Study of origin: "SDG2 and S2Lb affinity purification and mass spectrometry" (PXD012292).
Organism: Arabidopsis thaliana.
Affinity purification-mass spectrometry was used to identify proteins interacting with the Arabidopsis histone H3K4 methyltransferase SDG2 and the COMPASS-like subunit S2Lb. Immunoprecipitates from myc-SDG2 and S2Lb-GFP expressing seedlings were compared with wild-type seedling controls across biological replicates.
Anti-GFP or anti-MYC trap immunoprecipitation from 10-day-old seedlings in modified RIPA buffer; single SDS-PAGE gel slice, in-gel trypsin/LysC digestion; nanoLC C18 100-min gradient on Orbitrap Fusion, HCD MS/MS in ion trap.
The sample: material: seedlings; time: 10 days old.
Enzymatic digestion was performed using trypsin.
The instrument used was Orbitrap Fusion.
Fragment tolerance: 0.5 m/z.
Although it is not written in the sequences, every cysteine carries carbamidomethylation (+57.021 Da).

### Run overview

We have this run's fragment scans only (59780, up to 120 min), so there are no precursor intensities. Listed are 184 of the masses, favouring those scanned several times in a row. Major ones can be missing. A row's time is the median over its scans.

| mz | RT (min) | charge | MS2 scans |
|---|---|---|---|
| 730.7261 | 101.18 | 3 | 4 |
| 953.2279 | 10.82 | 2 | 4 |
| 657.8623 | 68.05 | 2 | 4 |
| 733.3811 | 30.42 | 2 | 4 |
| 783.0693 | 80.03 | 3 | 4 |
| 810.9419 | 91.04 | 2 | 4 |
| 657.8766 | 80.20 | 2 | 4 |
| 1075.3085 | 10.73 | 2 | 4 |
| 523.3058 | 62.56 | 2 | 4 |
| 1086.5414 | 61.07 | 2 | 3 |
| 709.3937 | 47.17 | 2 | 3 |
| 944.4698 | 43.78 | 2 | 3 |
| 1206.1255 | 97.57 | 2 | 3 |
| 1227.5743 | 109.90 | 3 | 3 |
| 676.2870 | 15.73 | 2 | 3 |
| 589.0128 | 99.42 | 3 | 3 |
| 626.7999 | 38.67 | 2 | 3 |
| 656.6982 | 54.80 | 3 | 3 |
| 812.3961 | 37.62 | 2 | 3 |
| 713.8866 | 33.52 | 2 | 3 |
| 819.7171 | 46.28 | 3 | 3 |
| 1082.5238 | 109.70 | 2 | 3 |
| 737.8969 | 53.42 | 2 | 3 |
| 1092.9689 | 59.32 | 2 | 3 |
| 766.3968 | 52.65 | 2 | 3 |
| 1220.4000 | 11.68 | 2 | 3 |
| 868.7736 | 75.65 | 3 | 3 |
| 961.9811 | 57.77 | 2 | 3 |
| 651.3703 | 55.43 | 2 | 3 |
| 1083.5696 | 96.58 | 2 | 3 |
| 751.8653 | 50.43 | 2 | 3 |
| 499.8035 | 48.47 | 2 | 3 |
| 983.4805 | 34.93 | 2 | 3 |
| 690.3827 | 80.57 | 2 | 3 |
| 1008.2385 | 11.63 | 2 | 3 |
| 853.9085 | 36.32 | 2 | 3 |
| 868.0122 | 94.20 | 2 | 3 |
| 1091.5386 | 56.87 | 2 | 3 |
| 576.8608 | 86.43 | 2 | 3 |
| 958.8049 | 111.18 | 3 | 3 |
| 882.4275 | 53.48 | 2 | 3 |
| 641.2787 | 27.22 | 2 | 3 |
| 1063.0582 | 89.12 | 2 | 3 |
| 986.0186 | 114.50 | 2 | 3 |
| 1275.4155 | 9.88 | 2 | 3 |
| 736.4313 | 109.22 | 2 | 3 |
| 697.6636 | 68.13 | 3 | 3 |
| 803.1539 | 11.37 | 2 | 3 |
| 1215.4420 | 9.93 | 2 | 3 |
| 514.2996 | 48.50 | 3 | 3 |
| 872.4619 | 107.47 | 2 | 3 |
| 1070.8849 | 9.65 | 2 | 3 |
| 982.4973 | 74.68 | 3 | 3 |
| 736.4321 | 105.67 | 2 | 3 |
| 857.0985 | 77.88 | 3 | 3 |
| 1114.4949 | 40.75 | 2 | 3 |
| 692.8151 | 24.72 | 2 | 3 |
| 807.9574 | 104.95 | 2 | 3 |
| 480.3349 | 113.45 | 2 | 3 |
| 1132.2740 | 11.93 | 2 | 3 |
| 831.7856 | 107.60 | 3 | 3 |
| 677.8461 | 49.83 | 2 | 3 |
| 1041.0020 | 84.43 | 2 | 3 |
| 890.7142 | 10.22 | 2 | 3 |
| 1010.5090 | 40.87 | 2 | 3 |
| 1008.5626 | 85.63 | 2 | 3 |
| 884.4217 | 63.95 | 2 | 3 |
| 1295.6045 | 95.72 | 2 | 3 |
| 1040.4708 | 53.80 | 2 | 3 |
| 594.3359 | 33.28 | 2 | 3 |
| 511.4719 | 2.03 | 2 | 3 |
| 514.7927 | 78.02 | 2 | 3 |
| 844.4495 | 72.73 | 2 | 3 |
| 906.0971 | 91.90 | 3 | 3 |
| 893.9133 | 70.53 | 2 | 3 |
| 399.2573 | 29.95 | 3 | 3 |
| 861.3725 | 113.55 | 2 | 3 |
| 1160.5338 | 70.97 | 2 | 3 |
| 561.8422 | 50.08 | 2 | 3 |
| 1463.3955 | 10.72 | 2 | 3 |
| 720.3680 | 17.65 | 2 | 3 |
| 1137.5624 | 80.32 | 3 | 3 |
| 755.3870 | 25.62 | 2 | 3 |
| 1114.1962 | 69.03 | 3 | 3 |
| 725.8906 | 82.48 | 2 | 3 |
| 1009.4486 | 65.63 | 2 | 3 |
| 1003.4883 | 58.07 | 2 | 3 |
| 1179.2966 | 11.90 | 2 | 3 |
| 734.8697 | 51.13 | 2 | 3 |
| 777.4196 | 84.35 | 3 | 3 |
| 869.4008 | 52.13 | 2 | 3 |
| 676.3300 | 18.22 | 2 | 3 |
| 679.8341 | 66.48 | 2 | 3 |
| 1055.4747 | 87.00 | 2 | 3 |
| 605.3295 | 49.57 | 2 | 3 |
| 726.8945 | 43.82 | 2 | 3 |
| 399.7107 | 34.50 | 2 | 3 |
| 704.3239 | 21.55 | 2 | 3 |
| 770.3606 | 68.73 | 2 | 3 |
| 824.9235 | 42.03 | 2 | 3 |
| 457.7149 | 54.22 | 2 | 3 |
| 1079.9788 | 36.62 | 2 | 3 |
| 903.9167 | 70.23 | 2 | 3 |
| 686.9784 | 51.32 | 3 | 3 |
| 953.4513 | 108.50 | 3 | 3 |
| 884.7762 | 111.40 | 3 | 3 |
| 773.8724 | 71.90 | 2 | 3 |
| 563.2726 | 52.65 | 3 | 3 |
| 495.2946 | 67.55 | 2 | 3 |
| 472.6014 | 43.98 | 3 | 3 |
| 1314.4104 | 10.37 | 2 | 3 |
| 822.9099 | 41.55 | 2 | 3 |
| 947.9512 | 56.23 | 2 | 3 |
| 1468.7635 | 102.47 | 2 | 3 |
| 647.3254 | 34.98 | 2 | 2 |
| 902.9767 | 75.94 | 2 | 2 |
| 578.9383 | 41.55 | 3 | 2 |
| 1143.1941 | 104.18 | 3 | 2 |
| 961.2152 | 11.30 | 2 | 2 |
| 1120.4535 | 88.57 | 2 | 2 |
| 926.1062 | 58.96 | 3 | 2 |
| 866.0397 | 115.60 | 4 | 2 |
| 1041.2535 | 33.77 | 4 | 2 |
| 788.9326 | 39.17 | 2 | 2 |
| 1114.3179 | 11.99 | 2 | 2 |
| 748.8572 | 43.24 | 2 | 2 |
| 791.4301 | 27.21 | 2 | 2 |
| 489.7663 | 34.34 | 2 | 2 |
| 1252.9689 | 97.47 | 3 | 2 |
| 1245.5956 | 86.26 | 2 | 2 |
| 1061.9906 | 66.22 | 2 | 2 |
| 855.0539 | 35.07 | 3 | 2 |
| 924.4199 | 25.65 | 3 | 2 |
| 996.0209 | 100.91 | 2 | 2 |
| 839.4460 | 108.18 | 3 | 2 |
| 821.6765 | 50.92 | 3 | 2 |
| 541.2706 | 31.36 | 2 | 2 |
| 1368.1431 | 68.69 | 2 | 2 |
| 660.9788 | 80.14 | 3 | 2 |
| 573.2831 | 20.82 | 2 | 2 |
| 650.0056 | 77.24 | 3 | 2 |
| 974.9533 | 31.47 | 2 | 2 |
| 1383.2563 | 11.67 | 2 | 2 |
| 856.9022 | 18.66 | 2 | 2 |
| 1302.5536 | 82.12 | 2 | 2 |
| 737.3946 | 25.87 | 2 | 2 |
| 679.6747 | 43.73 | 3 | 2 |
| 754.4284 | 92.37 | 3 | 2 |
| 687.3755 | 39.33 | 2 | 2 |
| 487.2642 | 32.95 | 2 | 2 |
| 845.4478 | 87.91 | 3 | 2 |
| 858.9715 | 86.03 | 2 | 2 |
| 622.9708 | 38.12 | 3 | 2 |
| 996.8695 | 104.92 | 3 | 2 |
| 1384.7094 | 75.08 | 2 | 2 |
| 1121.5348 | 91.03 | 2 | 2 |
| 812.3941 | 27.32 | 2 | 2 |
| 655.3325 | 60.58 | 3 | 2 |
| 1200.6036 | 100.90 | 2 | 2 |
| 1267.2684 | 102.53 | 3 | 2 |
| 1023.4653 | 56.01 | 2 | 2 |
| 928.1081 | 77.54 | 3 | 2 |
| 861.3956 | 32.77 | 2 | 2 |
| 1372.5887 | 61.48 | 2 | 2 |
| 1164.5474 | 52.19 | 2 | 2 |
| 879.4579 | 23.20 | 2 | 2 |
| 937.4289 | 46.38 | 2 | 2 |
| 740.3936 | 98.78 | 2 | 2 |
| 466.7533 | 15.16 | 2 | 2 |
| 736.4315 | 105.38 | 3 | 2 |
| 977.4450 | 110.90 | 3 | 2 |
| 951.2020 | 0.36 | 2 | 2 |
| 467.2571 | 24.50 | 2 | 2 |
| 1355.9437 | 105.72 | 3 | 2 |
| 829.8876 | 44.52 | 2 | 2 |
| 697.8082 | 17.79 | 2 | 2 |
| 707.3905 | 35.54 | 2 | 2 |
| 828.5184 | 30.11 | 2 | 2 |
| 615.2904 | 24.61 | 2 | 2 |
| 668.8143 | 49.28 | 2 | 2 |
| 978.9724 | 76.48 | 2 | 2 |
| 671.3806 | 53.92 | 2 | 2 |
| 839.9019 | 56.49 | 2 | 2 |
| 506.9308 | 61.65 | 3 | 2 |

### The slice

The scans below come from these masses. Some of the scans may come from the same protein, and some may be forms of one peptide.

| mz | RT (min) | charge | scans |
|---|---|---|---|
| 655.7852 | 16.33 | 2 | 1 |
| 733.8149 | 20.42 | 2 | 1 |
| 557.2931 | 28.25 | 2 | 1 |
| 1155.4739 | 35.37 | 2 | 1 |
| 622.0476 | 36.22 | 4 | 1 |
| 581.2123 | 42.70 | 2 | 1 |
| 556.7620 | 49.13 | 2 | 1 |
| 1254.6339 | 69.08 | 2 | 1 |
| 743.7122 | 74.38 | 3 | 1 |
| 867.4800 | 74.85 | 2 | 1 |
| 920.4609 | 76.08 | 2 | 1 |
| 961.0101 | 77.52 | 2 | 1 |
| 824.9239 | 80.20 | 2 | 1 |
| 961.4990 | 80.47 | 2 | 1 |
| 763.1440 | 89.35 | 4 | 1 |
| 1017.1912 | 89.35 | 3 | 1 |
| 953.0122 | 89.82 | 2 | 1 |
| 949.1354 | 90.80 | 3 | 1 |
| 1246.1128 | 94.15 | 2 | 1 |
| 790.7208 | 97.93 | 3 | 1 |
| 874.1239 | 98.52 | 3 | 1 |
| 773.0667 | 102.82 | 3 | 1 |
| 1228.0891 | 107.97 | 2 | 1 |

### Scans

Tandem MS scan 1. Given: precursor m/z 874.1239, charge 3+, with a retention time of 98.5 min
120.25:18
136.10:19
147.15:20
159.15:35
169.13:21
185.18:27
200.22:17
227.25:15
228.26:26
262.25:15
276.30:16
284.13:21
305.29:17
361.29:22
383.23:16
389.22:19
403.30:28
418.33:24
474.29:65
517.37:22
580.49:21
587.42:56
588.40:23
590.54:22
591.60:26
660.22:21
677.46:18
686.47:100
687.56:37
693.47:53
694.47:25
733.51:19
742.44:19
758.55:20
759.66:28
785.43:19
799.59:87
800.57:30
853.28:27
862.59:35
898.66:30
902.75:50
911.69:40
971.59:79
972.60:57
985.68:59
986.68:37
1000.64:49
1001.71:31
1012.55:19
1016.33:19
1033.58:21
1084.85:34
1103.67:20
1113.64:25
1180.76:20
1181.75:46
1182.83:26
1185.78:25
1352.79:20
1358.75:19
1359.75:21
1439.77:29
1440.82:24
Assigned peaks: {"y3+": 403.30, "y4+": 474.29, "y5+": 587.42, "y6+": 686.47, "y7+": 799.59, "y8+": 898.66, "y9+": 985.68, "y10+": 1084.85, "y11+": 1181.75, "y11++": 591.60, "b4+": 580.49, "b5+": 693.47, "b8+": 1033.58, "b8++": 517.37, "b9+": 1180.76, "b11+": 1352.79, "b12+": 1439.77, "b16++": 911.69, "b16-H2O++": 902.75, "a2+": 276.30, "imm. F": 120.25, "y5+ isotope": 588.40, "y6+ isotope": 687.56, "b5+ isotope": 694.47, "y7+ isotope": 800.57, "y9+ isotope": 986.68, "y11+ isotope": 1182.83}
Sequence: FRFELPENFGDSPVSVIVLANNR
Posterior probability: 99%
From: Leucine-rich repeat extensin-like protein 3 (LRX3, Q9T0K5)

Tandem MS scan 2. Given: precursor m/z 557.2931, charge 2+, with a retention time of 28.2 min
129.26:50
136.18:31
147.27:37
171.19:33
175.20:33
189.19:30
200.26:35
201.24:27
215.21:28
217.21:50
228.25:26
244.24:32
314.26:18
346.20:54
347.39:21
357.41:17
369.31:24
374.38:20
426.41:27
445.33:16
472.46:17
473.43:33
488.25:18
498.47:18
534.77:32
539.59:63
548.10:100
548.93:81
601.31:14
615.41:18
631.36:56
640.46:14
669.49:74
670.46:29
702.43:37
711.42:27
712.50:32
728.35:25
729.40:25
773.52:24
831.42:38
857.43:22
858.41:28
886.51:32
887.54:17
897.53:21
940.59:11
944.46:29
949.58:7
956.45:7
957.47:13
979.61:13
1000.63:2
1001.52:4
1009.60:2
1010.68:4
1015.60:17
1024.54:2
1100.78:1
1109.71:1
Assigned peaks: {"y1+": 147.27, "y2+": 244.24, "y3+": 357.41, "y6+": 669.49, "y8+": 897.53, "b2+": 217.21, "b3+": 346.20, "b4+": 445.33, "y1-H2O+": 129.26, "y9-NH3+": 1009.60, "b9-H2O+": 949.58, "a2+": 189.19, "a7+": 729.40, "prec-H2O++": 548.10, "y6+ isotope": 670.46}
Sequence: SEEVPSQIPK
Posterior probability: 70%
From: Transcription factor GTE4 (GTE4, Q9LNC4), if the peptide is right

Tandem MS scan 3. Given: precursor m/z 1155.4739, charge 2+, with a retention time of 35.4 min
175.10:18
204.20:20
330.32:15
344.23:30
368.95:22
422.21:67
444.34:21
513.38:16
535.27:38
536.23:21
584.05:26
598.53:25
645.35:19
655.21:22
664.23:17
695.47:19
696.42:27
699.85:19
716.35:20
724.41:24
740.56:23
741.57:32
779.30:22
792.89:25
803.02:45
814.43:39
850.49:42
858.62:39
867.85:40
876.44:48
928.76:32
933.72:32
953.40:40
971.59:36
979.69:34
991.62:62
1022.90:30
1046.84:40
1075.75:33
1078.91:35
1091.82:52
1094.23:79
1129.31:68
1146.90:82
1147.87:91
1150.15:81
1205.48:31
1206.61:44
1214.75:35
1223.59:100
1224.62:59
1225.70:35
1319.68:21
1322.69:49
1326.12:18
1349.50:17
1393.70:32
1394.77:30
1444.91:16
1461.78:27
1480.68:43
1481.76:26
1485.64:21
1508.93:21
Assigned peaks: {"y1+": 175.10, "y3+": 422.21, "y4+": 535.27, "y5+": 664.23, "y7+": 850.49, "y8+": 979.69, "y10+": 1223.59, "y11+": 1322.69, "y12+": 1393.70, "y13+": 1480.68, "b3+": 330.32, "b4+": 444.34, "b6+": 645.35, "b5-H2O+": 513.38, "prec-H2O++": 1146.90, "y10+ isotope": 1224.62, "y12+ isotope": 1394.77, "y13+ isotope": 1481.76}
Sequence: EEANSNNASAVEDEDAEICSR
Posterior probability: 99%
From: SNF1-related protein kinase regulatory subunit beta-2 (KINB2, Q9SCY5)

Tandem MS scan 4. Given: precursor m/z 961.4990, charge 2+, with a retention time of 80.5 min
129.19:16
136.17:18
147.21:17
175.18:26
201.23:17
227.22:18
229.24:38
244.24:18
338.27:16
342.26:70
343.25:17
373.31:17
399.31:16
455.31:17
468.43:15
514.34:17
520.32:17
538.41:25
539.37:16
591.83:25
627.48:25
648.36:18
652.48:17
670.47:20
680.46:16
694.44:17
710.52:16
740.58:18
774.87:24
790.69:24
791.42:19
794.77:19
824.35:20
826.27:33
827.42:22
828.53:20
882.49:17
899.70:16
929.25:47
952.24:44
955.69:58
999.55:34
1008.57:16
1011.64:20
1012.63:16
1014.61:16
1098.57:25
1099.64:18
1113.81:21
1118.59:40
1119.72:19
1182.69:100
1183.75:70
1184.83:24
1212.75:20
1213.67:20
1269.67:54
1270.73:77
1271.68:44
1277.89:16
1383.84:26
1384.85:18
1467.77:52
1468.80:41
Assigned peaks: {"y1+": 175.18, "y2+": 338.27, "y4+": 538.41, "y8+": 1014.61, "y10+": 1182.69, "y10++": 591.83, "y11++": 648.36, "y13+": 1467.77, "b2+": 229.24, "b3+": 342.26, "b4+": 455.31, "b6+": 627.48, "b7+": 740.58, "y4-H2O+": 520.32, "y7-NH3+": 882.49, "a2+": 201.23, "prec-H2O++": 952.24, "imm. Y": 136.17, "y10+ isotope": 1183.75, "y13+ isotope": 1468.80}
Sequence: VELIN(+0.98)GLPADM(+15.99)TITVYR
Posterior probability: 98%
From: Threonine--tRNA ligase, mitochondrial 1 (THRRS, O04630)

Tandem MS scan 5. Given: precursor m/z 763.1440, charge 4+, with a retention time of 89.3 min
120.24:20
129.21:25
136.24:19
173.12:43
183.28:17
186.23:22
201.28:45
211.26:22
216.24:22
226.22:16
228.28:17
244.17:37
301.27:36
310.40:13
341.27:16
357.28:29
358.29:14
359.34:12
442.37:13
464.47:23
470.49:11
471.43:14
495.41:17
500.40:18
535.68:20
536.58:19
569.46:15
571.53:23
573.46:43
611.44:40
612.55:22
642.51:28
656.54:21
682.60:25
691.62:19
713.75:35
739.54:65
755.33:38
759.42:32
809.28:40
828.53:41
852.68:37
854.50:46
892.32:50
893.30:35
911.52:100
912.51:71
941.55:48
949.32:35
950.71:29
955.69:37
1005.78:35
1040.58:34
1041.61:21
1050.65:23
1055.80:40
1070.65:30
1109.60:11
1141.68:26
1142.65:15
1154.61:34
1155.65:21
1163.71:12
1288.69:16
Assigned peaks: {"y3+": 301.27, "y4+": 464.47, "y5+": 611.44, "y7+": 739.54, "y8+": 854.50, "y9+": 911.52, "y10+": 1040.58, "y11+": 1154.61, "y27+++": 950.71, "b2+": 201.28, "b5+": 500.40, "b8+": 828.53, "b9+": 941.55, "b9++": 471.43, "b10+": 1070.65, "b11+": 1141.68, "b11++": 571.53, "b12+": 1288.69, "b17++": 892.32, "b19++": 1005.78, "y1-H2O+": 129.21, "y2-H2O+": 226.22, "a2+": 173.12, "y2+ or a3+": 244.17, "imm. F": 120.24, "imm. Y": 136.24, "y9+ isotope": 912.51, "y10+ isotope": 1041.61, "b11+ isotope": 1142.65, "y11+ isotope": 1155.65}
Sequence: AEADLKEAIEAFGKPLVLNEGDGAFYGPK
Posterior probability: 99%
From: Threonine--tRNA ligase, mitochondrial 1 (THRRS, O04630)

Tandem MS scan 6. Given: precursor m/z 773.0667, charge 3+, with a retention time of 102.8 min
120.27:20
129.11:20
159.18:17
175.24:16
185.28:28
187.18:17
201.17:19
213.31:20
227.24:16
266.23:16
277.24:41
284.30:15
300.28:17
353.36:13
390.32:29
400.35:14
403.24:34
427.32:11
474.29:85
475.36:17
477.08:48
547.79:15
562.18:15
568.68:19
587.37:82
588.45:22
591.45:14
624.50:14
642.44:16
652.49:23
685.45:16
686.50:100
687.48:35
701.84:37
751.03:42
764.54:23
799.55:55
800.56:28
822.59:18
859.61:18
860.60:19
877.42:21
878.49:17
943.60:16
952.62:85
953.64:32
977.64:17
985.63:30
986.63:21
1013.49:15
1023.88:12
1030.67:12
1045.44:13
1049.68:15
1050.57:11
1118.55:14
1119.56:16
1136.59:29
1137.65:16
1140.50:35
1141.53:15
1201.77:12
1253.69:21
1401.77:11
Compared with scan 1, the neutral mass is about 303.17 Da lighter. Recurring here: scan 1's y3+, y4+, y5+, y6+, y7+, y9+ and y11++. Moved by the same mass: that scan's b4+ to 277.24 (b2+ here), b5+ to 390.32 (b3+ here), b9+ to 877.42 (b7+ here), b12+ to 1136.59 (b10+ here).
Assigned peaks: {"y1+": 175.24, "y3+": 403.24, "y4+": 474.29, "y5+": 587.37, "y6+": 686.50, "y7+": 799.55, "y7++": 400.35, "y9+": 985.63, "y11++": 591.45, "b2+": 277.24, "b3+": 390.32, "b7+": 877.42, "b10+": 1136.59, "b10++": 568.68, "b10-H2O+": 1118.55, "b10-NH3+": 1119.56, "b14-H2O++": 751.03, "y4+ isotope": 475.36, "y5+ isotope": 588.45, "y6+ isotope": 687.48, "y7+ isotope": 800.56, "y9+ isotope": 986.63, "b10+ isotope": 1137.65}
Sequence: FELPENFGDSPVSVIVLANNR
Posterior probability: 99%
From: Leucine-rich repeat extensin-like protein 3 (LRX3, Q9T0K5)

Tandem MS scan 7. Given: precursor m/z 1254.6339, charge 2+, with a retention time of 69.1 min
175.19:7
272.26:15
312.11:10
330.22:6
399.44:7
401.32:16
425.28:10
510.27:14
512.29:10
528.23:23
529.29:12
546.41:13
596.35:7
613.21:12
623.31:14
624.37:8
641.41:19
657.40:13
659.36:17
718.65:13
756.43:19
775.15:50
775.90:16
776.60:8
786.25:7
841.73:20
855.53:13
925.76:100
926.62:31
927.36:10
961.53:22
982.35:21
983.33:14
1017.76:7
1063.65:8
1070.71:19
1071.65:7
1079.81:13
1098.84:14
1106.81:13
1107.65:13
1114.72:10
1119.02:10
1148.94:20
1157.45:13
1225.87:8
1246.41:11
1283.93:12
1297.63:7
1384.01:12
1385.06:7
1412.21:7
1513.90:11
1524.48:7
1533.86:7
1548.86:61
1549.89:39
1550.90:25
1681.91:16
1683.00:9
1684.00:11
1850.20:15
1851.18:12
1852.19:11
Assigned peaks: {"y1+": 175.19, "y2+": 272.26, "y3+": 401.32, "y4+": 529.29, "y5+": 657.40, "y7+": 855.53, "y9+": 1070.71, "y13+": 1513.90, "y15+": 1681.91, "y15++": 841.73, "y17++": 925.76, "y18++": 982.35, "b3+": 330.22, "b5+": 546.41, "b6+": 659.36, "y4-NH3+": 512.29, "b3-H2O+": 312.11, "b5-H2O+": 528.23, "b6-H2O+": 641.41, "y6+ or b7+": 756.43, "y9+ isotope": 1071.65, "y15+ isotope": 1683.00}
Sequence: ESIDTLPAPATENVSQVVQQEPR
Posterior probability: 99%
From: Zinc finger protein VAR3, chloroplastic (VAR3, Q8S9K3)

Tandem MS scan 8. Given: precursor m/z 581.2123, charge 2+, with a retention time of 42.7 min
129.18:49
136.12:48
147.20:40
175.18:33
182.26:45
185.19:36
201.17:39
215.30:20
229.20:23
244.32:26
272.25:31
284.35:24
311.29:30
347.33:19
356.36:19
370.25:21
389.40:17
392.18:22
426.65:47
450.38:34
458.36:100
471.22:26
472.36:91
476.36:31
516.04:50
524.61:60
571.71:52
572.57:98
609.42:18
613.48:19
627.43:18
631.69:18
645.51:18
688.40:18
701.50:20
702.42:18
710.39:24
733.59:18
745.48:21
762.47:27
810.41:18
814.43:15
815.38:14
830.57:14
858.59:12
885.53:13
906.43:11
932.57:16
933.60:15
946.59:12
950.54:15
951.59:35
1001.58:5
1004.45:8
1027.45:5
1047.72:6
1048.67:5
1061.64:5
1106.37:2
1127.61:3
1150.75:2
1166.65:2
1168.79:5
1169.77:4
Assigned peaks: none
Sequence: not identified

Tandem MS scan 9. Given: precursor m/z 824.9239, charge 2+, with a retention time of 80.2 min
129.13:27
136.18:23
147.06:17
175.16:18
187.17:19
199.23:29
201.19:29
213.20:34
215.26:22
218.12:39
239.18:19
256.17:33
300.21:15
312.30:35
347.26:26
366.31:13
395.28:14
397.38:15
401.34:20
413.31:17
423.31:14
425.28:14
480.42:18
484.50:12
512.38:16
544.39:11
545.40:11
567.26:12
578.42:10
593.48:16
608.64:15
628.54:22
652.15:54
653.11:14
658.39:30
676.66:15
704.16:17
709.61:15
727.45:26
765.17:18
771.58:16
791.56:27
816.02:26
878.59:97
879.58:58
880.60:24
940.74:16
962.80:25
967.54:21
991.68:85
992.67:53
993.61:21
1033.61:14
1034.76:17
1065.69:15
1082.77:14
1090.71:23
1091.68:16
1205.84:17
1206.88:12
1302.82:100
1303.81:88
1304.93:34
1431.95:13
Assigned peaks: {"y1+": 175.16, "y3+": 401.34, "y5+": 628.54, "y6+": 791.56, "y7+": 878.59, "y8+": 991.68, "y9+": 1090.71, "y10+": 1205.84, "y11+": 1302.82, "y11++": 652.15, "y12+": 1431.95, "b2+": 218.12, "b3+": 347.26, "b6+": 658.39, "prec-H2O++": 816.02, "imm. Y": 136.18, "y7+ isotope": 879.58, "y8+ isotope": 992.67, "y9+ isotope": 1091.68, "y10+ isotope": 1206.88, "y11+ isotope": 1303.81}
Sequence: GCEPDVISYNILLR
Posterior probability: 99%
From: Pentatricopeptide repeat-containing protein At3g04760, chloroplastic (At3g04760, Q9SR00)

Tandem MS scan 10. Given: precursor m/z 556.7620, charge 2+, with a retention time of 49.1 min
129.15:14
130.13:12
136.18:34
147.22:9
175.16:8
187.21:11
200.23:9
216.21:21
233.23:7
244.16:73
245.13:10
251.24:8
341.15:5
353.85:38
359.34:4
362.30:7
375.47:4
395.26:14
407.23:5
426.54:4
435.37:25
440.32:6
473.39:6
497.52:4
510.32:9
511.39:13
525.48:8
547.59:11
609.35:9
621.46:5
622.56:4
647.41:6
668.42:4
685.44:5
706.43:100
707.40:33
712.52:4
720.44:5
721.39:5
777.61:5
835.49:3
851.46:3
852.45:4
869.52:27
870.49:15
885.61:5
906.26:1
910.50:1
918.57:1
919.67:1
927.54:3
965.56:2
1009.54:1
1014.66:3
Assigned peaks: {"y1+": 175.16, "y3+": 395.26, "y4+": 510.32, "y5+": 609.35, "y6+": 706.43, "y6++": 353.85, "y7+": 869.52, "y7++": 435.37, "b2+": 244.16, "b3+": 407.23, "y7-H2O+": 851.46, "y7-NH3+": 852.45, "a2+": 216.21, "a8+": 910.50, "prec-H2O++": 547.59, "imm. Y": 136.18, "y6+ isotope": 707.40, "y7+ isotope": 870.49}
Sequence: GWYPVDGYR
Posterior probability: 99%
From: YTH domain-containing protein ECT1 (ECT1, Q3MK94)

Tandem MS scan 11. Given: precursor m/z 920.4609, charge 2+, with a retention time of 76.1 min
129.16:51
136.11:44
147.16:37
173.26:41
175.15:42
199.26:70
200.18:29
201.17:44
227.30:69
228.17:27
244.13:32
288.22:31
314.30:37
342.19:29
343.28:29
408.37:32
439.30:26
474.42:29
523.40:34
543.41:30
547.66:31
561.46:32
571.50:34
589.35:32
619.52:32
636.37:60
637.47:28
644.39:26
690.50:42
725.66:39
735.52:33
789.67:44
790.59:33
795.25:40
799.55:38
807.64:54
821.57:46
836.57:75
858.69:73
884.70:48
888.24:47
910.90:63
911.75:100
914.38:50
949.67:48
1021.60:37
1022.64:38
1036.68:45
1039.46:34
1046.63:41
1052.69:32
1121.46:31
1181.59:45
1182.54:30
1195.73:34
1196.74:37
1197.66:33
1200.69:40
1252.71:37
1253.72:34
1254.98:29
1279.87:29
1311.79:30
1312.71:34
Assigned peaks: {"y1+": 147.16, "y3+": 408.37, "y4+": 523.40, "y5+": 636.37, "y6+": 735.52, "y7+": 836.57, "y8+": 949.67, "y9+": 1036.68, "y10+": 1196.74, "y11+": 1311.79, "y14++": 807.64, "b2+": 227.30, "b3+": 314.30, "b6+": 644.39, "y1-H2O+": 129.16, "a2+": 199.26, "prec-H2O++": 911.75, "y5+ isotope": 637.47, "y10+ isotope": 1197.66}
Sequence: LLSTNDCSITVLDNFK
Posterior probability: 99%
From: glucan endo-1,3-beta-D-glucosidase (At5g15870, Q9LFT3)

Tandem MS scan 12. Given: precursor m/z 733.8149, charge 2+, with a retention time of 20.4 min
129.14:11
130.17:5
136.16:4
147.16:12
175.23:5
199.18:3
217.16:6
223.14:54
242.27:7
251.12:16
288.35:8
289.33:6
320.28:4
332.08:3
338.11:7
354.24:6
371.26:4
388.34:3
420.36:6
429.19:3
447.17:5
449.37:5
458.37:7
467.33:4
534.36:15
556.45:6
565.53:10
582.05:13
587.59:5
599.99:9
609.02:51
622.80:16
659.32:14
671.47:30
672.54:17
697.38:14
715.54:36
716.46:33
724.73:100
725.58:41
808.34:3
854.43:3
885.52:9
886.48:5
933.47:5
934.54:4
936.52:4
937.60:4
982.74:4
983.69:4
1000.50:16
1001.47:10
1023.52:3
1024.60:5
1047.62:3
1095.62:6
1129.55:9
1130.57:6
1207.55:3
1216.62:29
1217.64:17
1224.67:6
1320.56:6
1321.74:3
Assigned peaks: {"y1+": 147.16, "y3+": 420.36, "y4+": 534.36, "y5+": 671.47, "y7+": 885.52, "y8+": 1000.50, "y9+": 1129.55, "y9++": 565.53, "y10+": 1216.62, "y10++": 609.02, "b2+": 251.12, "b3+": 338.11, "b4+": 467.33, "b6+": 697.38, "b8+": 933.47, "b10+": 1207.55, "b11+": 1320.56, "y1-H2O+": 129.14, "y2-H2O+": 242.27, "y10-H2O++": 599.99, "b3-H2O+": 320.28, "b4-H2O+": 449.37, "a2+": 223.14, "prec-H2O++": 724.73, "imm. Y": 136.16, "y5+ isotope": 672.54, "y7+ isotope": 886.48, "b8+ isotope": 934.54, "y8+ isotope": 1001.47, "y9+ isotope": 1130.57, "y10+ isotope": 1217.64, "b11+ isotope": 1321.74}
Sequence: SYSEDDVHNCIK
Posterior probability: 99%
From: YTH domain-containing protein ECT1 (ECT1, Q3MK94)

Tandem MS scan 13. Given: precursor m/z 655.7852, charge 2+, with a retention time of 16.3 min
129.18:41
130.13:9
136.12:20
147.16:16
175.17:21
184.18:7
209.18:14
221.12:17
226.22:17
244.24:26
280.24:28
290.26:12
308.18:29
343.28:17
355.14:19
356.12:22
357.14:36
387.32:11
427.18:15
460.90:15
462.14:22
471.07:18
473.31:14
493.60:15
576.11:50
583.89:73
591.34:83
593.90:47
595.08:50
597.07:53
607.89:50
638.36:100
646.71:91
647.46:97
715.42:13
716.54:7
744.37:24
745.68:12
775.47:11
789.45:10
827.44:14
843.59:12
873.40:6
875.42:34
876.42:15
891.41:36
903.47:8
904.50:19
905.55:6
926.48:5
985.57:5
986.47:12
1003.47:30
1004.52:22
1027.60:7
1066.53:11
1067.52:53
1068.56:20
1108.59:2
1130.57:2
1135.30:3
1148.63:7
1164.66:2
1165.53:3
Assigned peaks: {"y1+": 147.16, "y2+": 244.24, "y6+": 715.42, "y7+": 875.42, "y8+": 1003.47, "y9++": 576.11, "b2+": 308.18, "b8+": 1067.52, "b9+": 1164.66, "y1-H2O+": 129.18, "y2-H2O+": 226.22, "y8-H2O+": 985.57, "y8-NH3+": 986.47, "a2+": 280.24, "prec-H2O++": 646.71, "y6+ isotope": 716.54, "y7+ isotope": 876.42, "y8+ isotope": 1004.52, "b8+ isotope": 1068.56}
Sequence: CFQCDEARPK
Posterior probability: 99%
From: Zinc finger protein VAR3, chloroplastic (VAR3, Q8S9K3)

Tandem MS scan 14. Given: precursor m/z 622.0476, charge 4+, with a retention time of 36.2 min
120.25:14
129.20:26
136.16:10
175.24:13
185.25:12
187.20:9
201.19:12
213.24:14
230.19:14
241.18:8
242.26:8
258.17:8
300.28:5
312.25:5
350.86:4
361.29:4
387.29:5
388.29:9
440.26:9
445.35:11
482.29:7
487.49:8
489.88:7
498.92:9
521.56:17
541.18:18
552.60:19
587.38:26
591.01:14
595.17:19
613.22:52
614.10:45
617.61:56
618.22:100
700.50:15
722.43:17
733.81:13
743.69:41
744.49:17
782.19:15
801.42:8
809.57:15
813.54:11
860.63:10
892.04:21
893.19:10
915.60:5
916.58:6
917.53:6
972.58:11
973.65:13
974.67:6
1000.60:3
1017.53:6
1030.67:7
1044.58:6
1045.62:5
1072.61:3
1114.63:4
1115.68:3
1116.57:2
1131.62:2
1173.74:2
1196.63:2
Assigned peaks: {"y1+": 175.24, "y2+": 312.25, "y3+": 440.26, "y4+": 587.38, "y5+": 700.50, "y5++": 350.86, "y6+": 813.54, "y7+": 973.65, "y7++": 487.49, "y14++": 892.04, "y14+++": 595.17, "y18++": 1114.63, "y18+++": 743.69, "b2+": 258.17, "b2-NH3+": 241.18, "b3-H2O+": 387.29, "b3-NH3+": 388.29, "b4-NH3+": 445.35, "b9-NH3+": 1044.58, "a2+": 230.19, "prec-H2O++++": 617.61, "imm. F": 120.25, "y7+ isotope": 974.67, "b9-NH3+ isotope": 1045.62}
Sequence: QEFGLKPM(+15.99)NCPGHCLIFQHR
Posterior probability: 90%
From: Threonine--tRNA ligase, mitochondrial 1 (THRRS, O04630)

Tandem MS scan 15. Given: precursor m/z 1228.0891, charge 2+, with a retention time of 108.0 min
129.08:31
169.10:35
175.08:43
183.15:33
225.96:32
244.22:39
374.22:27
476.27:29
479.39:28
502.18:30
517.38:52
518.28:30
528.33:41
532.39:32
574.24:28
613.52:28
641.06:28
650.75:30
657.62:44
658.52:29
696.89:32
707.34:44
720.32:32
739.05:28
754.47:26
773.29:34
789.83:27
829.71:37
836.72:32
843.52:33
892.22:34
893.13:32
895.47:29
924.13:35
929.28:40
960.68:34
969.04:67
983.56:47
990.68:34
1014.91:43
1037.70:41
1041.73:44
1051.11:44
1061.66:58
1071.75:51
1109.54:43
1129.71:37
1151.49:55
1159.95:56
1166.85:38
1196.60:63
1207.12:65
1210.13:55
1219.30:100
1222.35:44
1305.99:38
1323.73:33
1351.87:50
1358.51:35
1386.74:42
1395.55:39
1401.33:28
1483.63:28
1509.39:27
Assigned peaks: {"y1+": 175.08, "y5+": 657.62, "y6+": 843.52, "y7+": 990.68, "y8+": 1061.66, "y10+": 1323.73, "b6+": 720.32, "b2-NH3+": 183.15, "prec-H2O++": 1219.30}
Sequence: QAQNYDPEGEYVAFWLQQLR
Posterior probability: 90%
From: Cryptochrome DASH, chloroplastic/mitochondrial (CRYD, Q84KJ5)

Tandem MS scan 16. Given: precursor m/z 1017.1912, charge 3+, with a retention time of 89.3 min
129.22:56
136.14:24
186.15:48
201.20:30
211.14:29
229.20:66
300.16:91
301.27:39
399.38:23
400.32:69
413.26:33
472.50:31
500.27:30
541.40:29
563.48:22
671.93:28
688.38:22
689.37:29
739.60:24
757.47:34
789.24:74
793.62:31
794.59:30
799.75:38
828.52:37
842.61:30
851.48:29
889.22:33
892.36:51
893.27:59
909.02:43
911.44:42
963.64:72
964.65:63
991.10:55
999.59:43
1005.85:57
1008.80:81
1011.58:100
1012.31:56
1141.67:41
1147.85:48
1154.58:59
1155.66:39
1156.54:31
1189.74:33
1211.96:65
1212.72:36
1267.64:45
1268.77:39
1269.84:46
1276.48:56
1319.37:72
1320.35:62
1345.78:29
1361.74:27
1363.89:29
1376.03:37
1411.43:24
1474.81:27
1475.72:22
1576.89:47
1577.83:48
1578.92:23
Same neutral mass as scan 5, in a different charge state and at about the same time. Recurring here: scan 5's b5+, b8+, b11+, b17++, b19++, y7+, y9+ and y11+.
Assigned peaks: {"y7+": 739.60, "y9+": 911.44, "y11+": 1154.58, "y12+": 1267.64, "y15+": 1576.89, "y15++": 789.24, "y23++": 1211.96, "b2+": 201.20, "b5+": 500.27, "b7+": 757.47, "b8+": 828.52, "b11+": 1141.67, "b13+": 1345.78, "b16++": 842.61, "b17++": 892.36, "b19++": 1005.85, "y1-H2O+": 129.22, "prec-H2O+++": 1011.58, "imm. Y": 136.14, "y11+ isotope": 1155.66, "y12+ isotope": 1268.77, "y15+ isotope": 1577.83}
Sequence: AEADLKEAIEAFGKPLVLNEGDGAFYGPK
Posterior probability: 99%
From: Threonine--tRNA ligase, mitochondrial 1 (THRRS, O04630)

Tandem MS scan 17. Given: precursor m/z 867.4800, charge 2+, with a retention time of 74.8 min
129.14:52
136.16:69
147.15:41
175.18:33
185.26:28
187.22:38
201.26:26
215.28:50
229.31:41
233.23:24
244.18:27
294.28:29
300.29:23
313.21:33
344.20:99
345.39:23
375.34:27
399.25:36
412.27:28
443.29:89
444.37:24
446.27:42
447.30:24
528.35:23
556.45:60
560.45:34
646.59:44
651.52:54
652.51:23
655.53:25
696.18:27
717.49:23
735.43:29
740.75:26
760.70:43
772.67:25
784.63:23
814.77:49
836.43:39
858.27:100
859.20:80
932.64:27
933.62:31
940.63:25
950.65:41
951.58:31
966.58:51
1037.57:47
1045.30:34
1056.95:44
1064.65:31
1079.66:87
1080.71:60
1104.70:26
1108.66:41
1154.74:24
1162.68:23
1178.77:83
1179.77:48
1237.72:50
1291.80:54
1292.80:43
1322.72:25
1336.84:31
Assigned peaks: {"y1+": 147.15, "y2+": 294.28, "y5+": 651.52, "y7+": 836.43, "y8+": 950.65, "y9+": 1079.66, "y10+": 1178.77, "y11+": 1291.80, "y11++": 646.59, "y12++": 696.18, "y13++": 760.70, "b2+": 215.28, "b3+": 344.20, "b4+": 443.29, "b5+": 556.45, "b6+": 655.53, "b7+": 784.63, "y1-H2O+": 129.14, "y8-H2O+": 932.64, "b11-H2O+": 1162.68, "a2+": 187.22, "a5+": 528.35, "prec-H2O++": 858.27, "b4+ isotope": 444.37, "y5+ isotope": 652.51, "y8+ isotope": 951.58, "y9+ isotope": 1080.71, "y10+ isotope": 1179.77, "y11+ isotope": 1292.80}
Sequence: DVEVLVENGKPFLFK
Posterior probability: 99%
From: Zinc finger protein VAR3, chloroplastic (VAR3, Q8S9K3)

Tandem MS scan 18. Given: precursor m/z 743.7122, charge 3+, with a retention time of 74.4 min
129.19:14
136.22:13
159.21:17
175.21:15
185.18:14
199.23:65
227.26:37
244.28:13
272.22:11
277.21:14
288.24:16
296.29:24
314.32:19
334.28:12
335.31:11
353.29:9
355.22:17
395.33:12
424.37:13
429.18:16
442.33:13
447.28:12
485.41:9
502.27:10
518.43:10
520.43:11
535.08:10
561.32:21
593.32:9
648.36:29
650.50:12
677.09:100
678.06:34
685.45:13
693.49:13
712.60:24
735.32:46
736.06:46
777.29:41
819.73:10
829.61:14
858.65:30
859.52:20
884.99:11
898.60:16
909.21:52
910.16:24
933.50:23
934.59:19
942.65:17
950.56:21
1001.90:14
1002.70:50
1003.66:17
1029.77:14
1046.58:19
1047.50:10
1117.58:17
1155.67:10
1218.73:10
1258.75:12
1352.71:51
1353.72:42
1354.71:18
Assigned peaks: {"y1+": 175.21, "y4+": 561.32, "y5+": 648.36, "y7+": 898.60, "y11+": 1352.71, "y11++": 677.09, "y13++": 777.29, "y13+++": 518.43, "y14++": 858.65, "y15++": 909.21, "b2+": 227.26, "b3+": 314.32, "b11+": 1218.73, "b13++": 735.32, "y3-NH3+": 447.28, "b3-H2O+": 296.29, "b4-H2O+": 395.33, "a2+": 199.23, "imm. Y": 136.22, "y11+ isotope": 1353.72}
Sequence: ILSVTYSIPEDLHLSPECR
Posterior probability: 99%
From: Serine/threonine-protein kinase SRK2D (SRK2D, Q39192)

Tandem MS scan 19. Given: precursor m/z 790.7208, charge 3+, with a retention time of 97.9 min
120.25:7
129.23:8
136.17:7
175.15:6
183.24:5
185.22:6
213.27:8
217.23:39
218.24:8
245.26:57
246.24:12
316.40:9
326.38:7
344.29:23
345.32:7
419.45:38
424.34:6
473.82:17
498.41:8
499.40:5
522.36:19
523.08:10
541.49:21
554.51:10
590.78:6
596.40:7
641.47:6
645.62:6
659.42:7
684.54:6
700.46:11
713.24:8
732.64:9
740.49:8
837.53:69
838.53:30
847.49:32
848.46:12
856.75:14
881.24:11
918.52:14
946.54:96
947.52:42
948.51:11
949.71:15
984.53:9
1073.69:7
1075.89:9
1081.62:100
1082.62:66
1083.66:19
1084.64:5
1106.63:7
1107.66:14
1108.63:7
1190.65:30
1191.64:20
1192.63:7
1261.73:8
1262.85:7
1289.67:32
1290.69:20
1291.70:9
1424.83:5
Assigned peaks: {"y6+": 740.49, "y7+": 837.53, "y7++": 419.45, "y8+": 984.53, "y9+": 1081.62, "y9++": 541.49, "y10++": 590.78, "y12+": 1424.83, "y12++": 713.24, "y19++": 1107.66, "b4+": 498.41, "b6+": 700.46, "b7+": 847.49, "b7++": 424.34, "b8+": 946.54, "b8++": 473.82, "b9++": 522.36, "b10+": 1190.65, "b11+": 1289.67, "b11++": 645.62, "a8+": 918.52, "a11+": 1261.73, "imm. F": 120.25, "imm. Y": 136.17, "y7+ isotope": 838.53, "b7+ isotope": 848.46, "b8+ isotope": 947.52, "y9+ isotope": 1082.62, "b10+ isotope": 1191.64, "b11+ isotope": 1290.69}
Sequence: RPEDSDFVPFVPFPPDYFAK
Posterior probability: 99%
From: Zinc finger protein VAR3, chloroplastic (VAR3, Q8S9K3)

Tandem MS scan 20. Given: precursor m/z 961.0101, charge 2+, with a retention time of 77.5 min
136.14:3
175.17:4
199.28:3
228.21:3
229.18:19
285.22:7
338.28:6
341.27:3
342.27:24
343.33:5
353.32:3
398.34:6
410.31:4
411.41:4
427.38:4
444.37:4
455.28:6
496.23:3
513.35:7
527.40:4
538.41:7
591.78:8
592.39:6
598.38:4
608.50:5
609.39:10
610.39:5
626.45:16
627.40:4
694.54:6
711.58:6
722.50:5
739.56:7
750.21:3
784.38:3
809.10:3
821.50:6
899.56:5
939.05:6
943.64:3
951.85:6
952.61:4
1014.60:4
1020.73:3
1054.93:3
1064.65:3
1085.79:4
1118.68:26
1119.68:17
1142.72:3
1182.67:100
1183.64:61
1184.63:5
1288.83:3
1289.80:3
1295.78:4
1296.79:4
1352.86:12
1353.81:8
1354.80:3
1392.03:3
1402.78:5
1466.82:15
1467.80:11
Relative to scan 4, this peptide measures about 0.98 Da lighter. Shared peaks include that scan's b3+, b4+, y1+, y2+, y4+, y8+, y10+ and y10++.
Assigned peaks: {"y1+": 175.17, "y2+": 338.28, "y4+": 538.41, "y7+": 899.56, "y8+": 1014.60, "y10+": 1182.67, "y10++": 591.78, "y11+": 1295.78, "y12+": 1352.86, "y13+": 1466.82, "b2+": 229.18, "b3+": 342.27, "b4+": 455.28, "b6+": 626.45, "b7+": 739.56, "b6-H2O+": 608.50, "b6-NH3+": 609.39, "b7-NH3+": 722.50, "a4+": 427.38, "a6+": 598.38, "a7+": 711.58, "imm. Y": 136.14, "b6-NH3+ isotope": 610.39, "b6+ isotope": 627.40, "y10+ isotope": 1183.64, "y11+ isotope": 1296.79, "y12+ isotope": 1353.81}
Sequence: VELINGLPADM(+15.99)TITVYR
Posterior probability: 99%
From: Threonine--tRNA ligase, mitochondrial 1 (THRRS, O04630)

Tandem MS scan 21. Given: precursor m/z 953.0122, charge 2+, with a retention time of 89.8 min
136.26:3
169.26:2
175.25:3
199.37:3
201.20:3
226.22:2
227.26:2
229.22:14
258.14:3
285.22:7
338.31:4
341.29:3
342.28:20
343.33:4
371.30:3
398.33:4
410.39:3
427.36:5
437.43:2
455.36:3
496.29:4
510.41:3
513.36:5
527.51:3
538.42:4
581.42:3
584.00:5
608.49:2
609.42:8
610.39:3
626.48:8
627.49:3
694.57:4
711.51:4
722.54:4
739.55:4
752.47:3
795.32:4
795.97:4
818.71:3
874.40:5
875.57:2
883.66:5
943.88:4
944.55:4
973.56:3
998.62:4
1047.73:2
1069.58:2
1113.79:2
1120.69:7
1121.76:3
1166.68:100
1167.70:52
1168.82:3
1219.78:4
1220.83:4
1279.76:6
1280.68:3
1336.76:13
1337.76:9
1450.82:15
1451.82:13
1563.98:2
Against scan 20, this peptide measures about 16.00 Da lighter. Shared peaks include that scan's b2+, b3+, b4+, b6+, b7+, y1+, y2+ and y4+. Shifted by that mass, divided by the ion's charge: that scan's y7+ to 883.66, y8+ to 998.62, y10+ to 1166.68, y10++ to 584.00, y11+ to 1279.76.
Assigned peaks: {"y1+": 175.25, "y2+": 338.31, "y4+": 538.42, "y6+": 752.47, "y7+": 883.66, "y8+": 998.62, "y9+": 1069.58, "y10+": 1166.68, "y10++": 584.00, "y11+": 1279.76, "y12+": 1336.76, "y13+": 1450.82, "y14+": 1563.98, "b2+": 229.22, "b3+": 342.28, "b4+": 455.36, "b6+": 626.48, "b7+": 739.55, "b6-H2O+": 608.49, "b6-NH3+": 609.42, "b7-NH3+": 722.54, "b8-H2O+": 818.71, "a2+": 201.20, "a4+": 427.36, "a7+": 711.51, "imm. Y": 136.26, "b6-NH3+ isotope": 610.39, "b6+ isotope": 627.49, "y10+ isotope": 1167.70, "y11+ isotope": 1280.68, "y12+ isotope": 1337.76}
Sequence: VELINGLPADMTITVYR
Posterior probability: 99%
From: Threonine--tRNA ligase, mitochondrial 1 (THRRS, O04630)

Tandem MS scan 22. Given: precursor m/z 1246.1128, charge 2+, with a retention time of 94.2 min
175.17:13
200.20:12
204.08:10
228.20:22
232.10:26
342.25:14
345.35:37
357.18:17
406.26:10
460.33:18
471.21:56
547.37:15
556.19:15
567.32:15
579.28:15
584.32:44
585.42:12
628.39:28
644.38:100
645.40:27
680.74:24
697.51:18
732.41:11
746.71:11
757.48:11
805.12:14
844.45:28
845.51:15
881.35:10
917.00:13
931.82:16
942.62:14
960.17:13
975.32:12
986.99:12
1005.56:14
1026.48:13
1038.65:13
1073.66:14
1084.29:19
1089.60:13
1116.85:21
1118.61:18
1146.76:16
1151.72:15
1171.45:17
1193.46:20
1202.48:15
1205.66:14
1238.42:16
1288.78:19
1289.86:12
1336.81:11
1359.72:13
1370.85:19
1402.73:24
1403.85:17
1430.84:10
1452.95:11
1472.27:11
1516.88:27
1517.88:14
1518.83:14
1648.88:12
Assigned peaks: {"y1+": 175.17, "y2+": 232.10, "y3+": 345.35, "y4+": 460.33, "y5+": 547.37, "y6+": 644.38, "y7+": 757.48, "y10+": 1118.61, "y12+": 1288.78, "y13+": 1402.73, "y14+": 1516.88, "b2+": 228.20, "b3+": 342.25, "b4+": 471.21, "b5+": 584.32, "b6+": 697.51, "b7+": 844.45, "b8+": 975.32, "b9+": 1089.60, "b5-NH3+": 567.32, "a2+": 200.20, "b5+ isotope": 585.42, "y6+ isotope": 645.40, "b7+ isotope": 845.51, "y12+ isotope": 1289.86, "y13+ isotope": 1403.85, "y14+ isotope": 1517.88}
Sequence: NLNEIIFMNNGLNSCLPSDIGR
Posterior probability: 99%
From: Leucine-rich repeat extensin-like protein 3 (LRX3, Q9T0K5)

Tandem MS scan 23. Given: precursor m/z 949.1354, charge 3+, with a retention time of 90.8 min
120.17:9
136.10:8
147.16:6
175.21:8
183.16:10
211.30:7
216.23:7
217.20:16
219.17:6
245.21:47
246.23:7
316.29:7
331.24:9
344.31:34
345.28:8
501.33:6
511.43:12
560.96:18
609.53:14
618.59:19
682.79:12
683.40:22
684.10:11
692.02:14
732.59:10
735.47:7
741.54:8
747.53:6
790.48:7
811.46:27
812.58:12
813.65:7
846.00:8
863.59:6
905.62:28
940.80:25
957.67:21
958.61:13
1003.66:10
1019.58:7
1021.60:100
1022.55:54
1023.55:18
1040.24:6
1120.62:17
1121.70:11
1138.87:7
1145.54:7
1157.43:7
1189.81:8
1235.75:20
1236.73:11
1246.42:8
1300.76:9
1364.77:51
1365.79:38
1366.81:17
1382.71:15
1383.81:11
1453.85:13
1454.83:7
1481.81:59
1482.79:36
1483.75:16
Assigned peaks: {"y1+": 147.16, "y3++": 183.16, "y7+": 811.46, "y9+": 1021.60, "y9++": 511.43, "y12+": 1364.77, "b3++": 217.20, "b6+": 735.47, "b8+": 905.62, "b9+": 1019.58, "b11+": 1235.75, "b11++": 618.59, "b12+": 1382.71, "b12++": 692.02, "b13+": 1481.81, "b13++": 741.54, "y9-H2O+": 1003.66, "b10++ or y10++": 560.96, "y12++ or b12-H2O++": 682.79, "y13++ or b13-H2O++": 732.59, "y10+ or b10+": 1120.62, "imm. F": 120.17, "y7+ isotope": 812.58, "y9+ isotope": 1022.55, "b11+ isotope": 1236.73, "y12+ isotope": 1365.79, "b12+ isotope": 1383.81, "b13+ isotope": 1482.79}
Sequence: RFESSQGINTDFVPFVPLPSDM(+15.99)FAK
Posterior probability: 99%
From: Zinc finger protein VAR3, chloroplastic (VAR3, Q8S9K3)

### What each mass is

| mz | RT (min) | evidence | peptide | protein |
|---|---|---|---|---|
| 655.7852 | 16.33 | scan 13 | CFQCDEARPK | VAR3 |
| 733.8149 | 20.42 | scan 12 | SYSEDDVHNCIK | ECT1 |
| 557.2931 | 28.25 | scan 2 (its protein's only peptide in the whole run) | SEEVPSQIPK (uncertain) | GTE4, if the peptide is right (rests on one peptide) |
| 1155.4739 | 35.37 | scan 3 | EEANSNNASAVEDEDAEICSR | KINB2 |
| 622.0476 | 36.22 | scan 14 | QEFGLKPM(+15.99)NCPGHCLIFQHR | THRRS |
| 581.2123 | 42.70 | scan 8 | unassigned | - |
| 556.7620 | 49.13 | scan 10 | GWYPVDGYR | ECT1 |
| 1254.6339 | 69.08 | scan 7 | ESIDTLPAPATENVSQVVQQEPR | VAR3 |
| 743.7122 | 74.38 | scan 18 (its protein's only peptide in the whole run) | ILSVTYSIPEDLHLSPECR | SRK2D (rests on one peptide) |
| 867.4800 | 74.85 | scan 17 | DVEVLVENGKPFLFK | VAR3 |
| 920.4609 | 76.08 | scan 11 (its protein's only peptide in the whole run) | LLSTNDCSITVLDNFK | glucan endo-1,3-beta-D-glucosidase (Q9LFT3) (rests on one peptide) |
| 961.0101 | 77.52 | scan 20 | VELINGLPADM(+15.99)TITVYR | THRRS |
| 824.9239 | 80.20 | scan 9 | GCEPDVISYNILLR | At3g04760 |
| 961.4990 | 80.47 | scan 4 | VELIN(+0.98)GLPADM(+15.99)TITVYR | THRRS |
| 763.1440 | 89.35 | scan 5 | AEADLKEAIEAFGKPLVLNEGDGAFYGPK | THRRS |
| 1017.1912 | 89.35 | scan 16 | AEADLKEAIEAFGKPLVLNEGDGAFYGPK | THRRS |
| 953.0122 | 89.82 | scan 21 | VELINGLPADMTITVYR | THRRS |
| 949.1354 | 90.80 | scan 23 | RFESSQGINTDFVPFVPLPSDM(+15.99)FAK | VAR3 |
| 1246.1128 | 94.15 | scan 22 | NLNEIIFMNNGLNSCLPSDIGR | LRX3 |
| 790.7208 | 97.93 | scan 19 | RPEDSDFVPFVPFPPDYFAK | VAR3 |
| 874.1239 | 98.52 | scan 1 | FRFELPENFGDSPVSVIVLANNR | LRX3 |
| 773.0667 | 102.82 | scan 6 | FELPENFGDSPVSVIVLANNR | LRX3 |
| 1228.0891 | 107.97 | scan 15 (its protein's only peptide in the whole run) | QAQNYDPEGEYVAFWLQQLR | CRYD (rests on one peptide) |

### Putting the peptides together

- Scans 1, 6 and 22: 3 peptides of Leucine-rich repeat extensin-like protein 3 (LRX3, Q9T0K5). These scans cover residues 221-243 and 257-278 of its 760 residues.
- Scans 4, 5, 14, 16, 20 and 21: 3 peptides of Threonine--tRNA ligase, mitochondrial 1 (THRRS, O04630). These scans cover residues 231-247, 398-417 and 509-537 of its 709 residues.
- Scans 7, 13, 17, 19 and 23: 5 peptides of Zinc finger protein VAR3, chloroplastic (VAR3, Q8S9K3). These scans cover residues 154-168, 296-305, 467-491, 600-619 and 625-647 of its 758 residues.
- Scans 10 and 12: 2 peptides of YTH domain-containing protein ECT1 (ECT1, Q3MK94). These scans cover residues 168-176 and 252-263 of its 428 residues.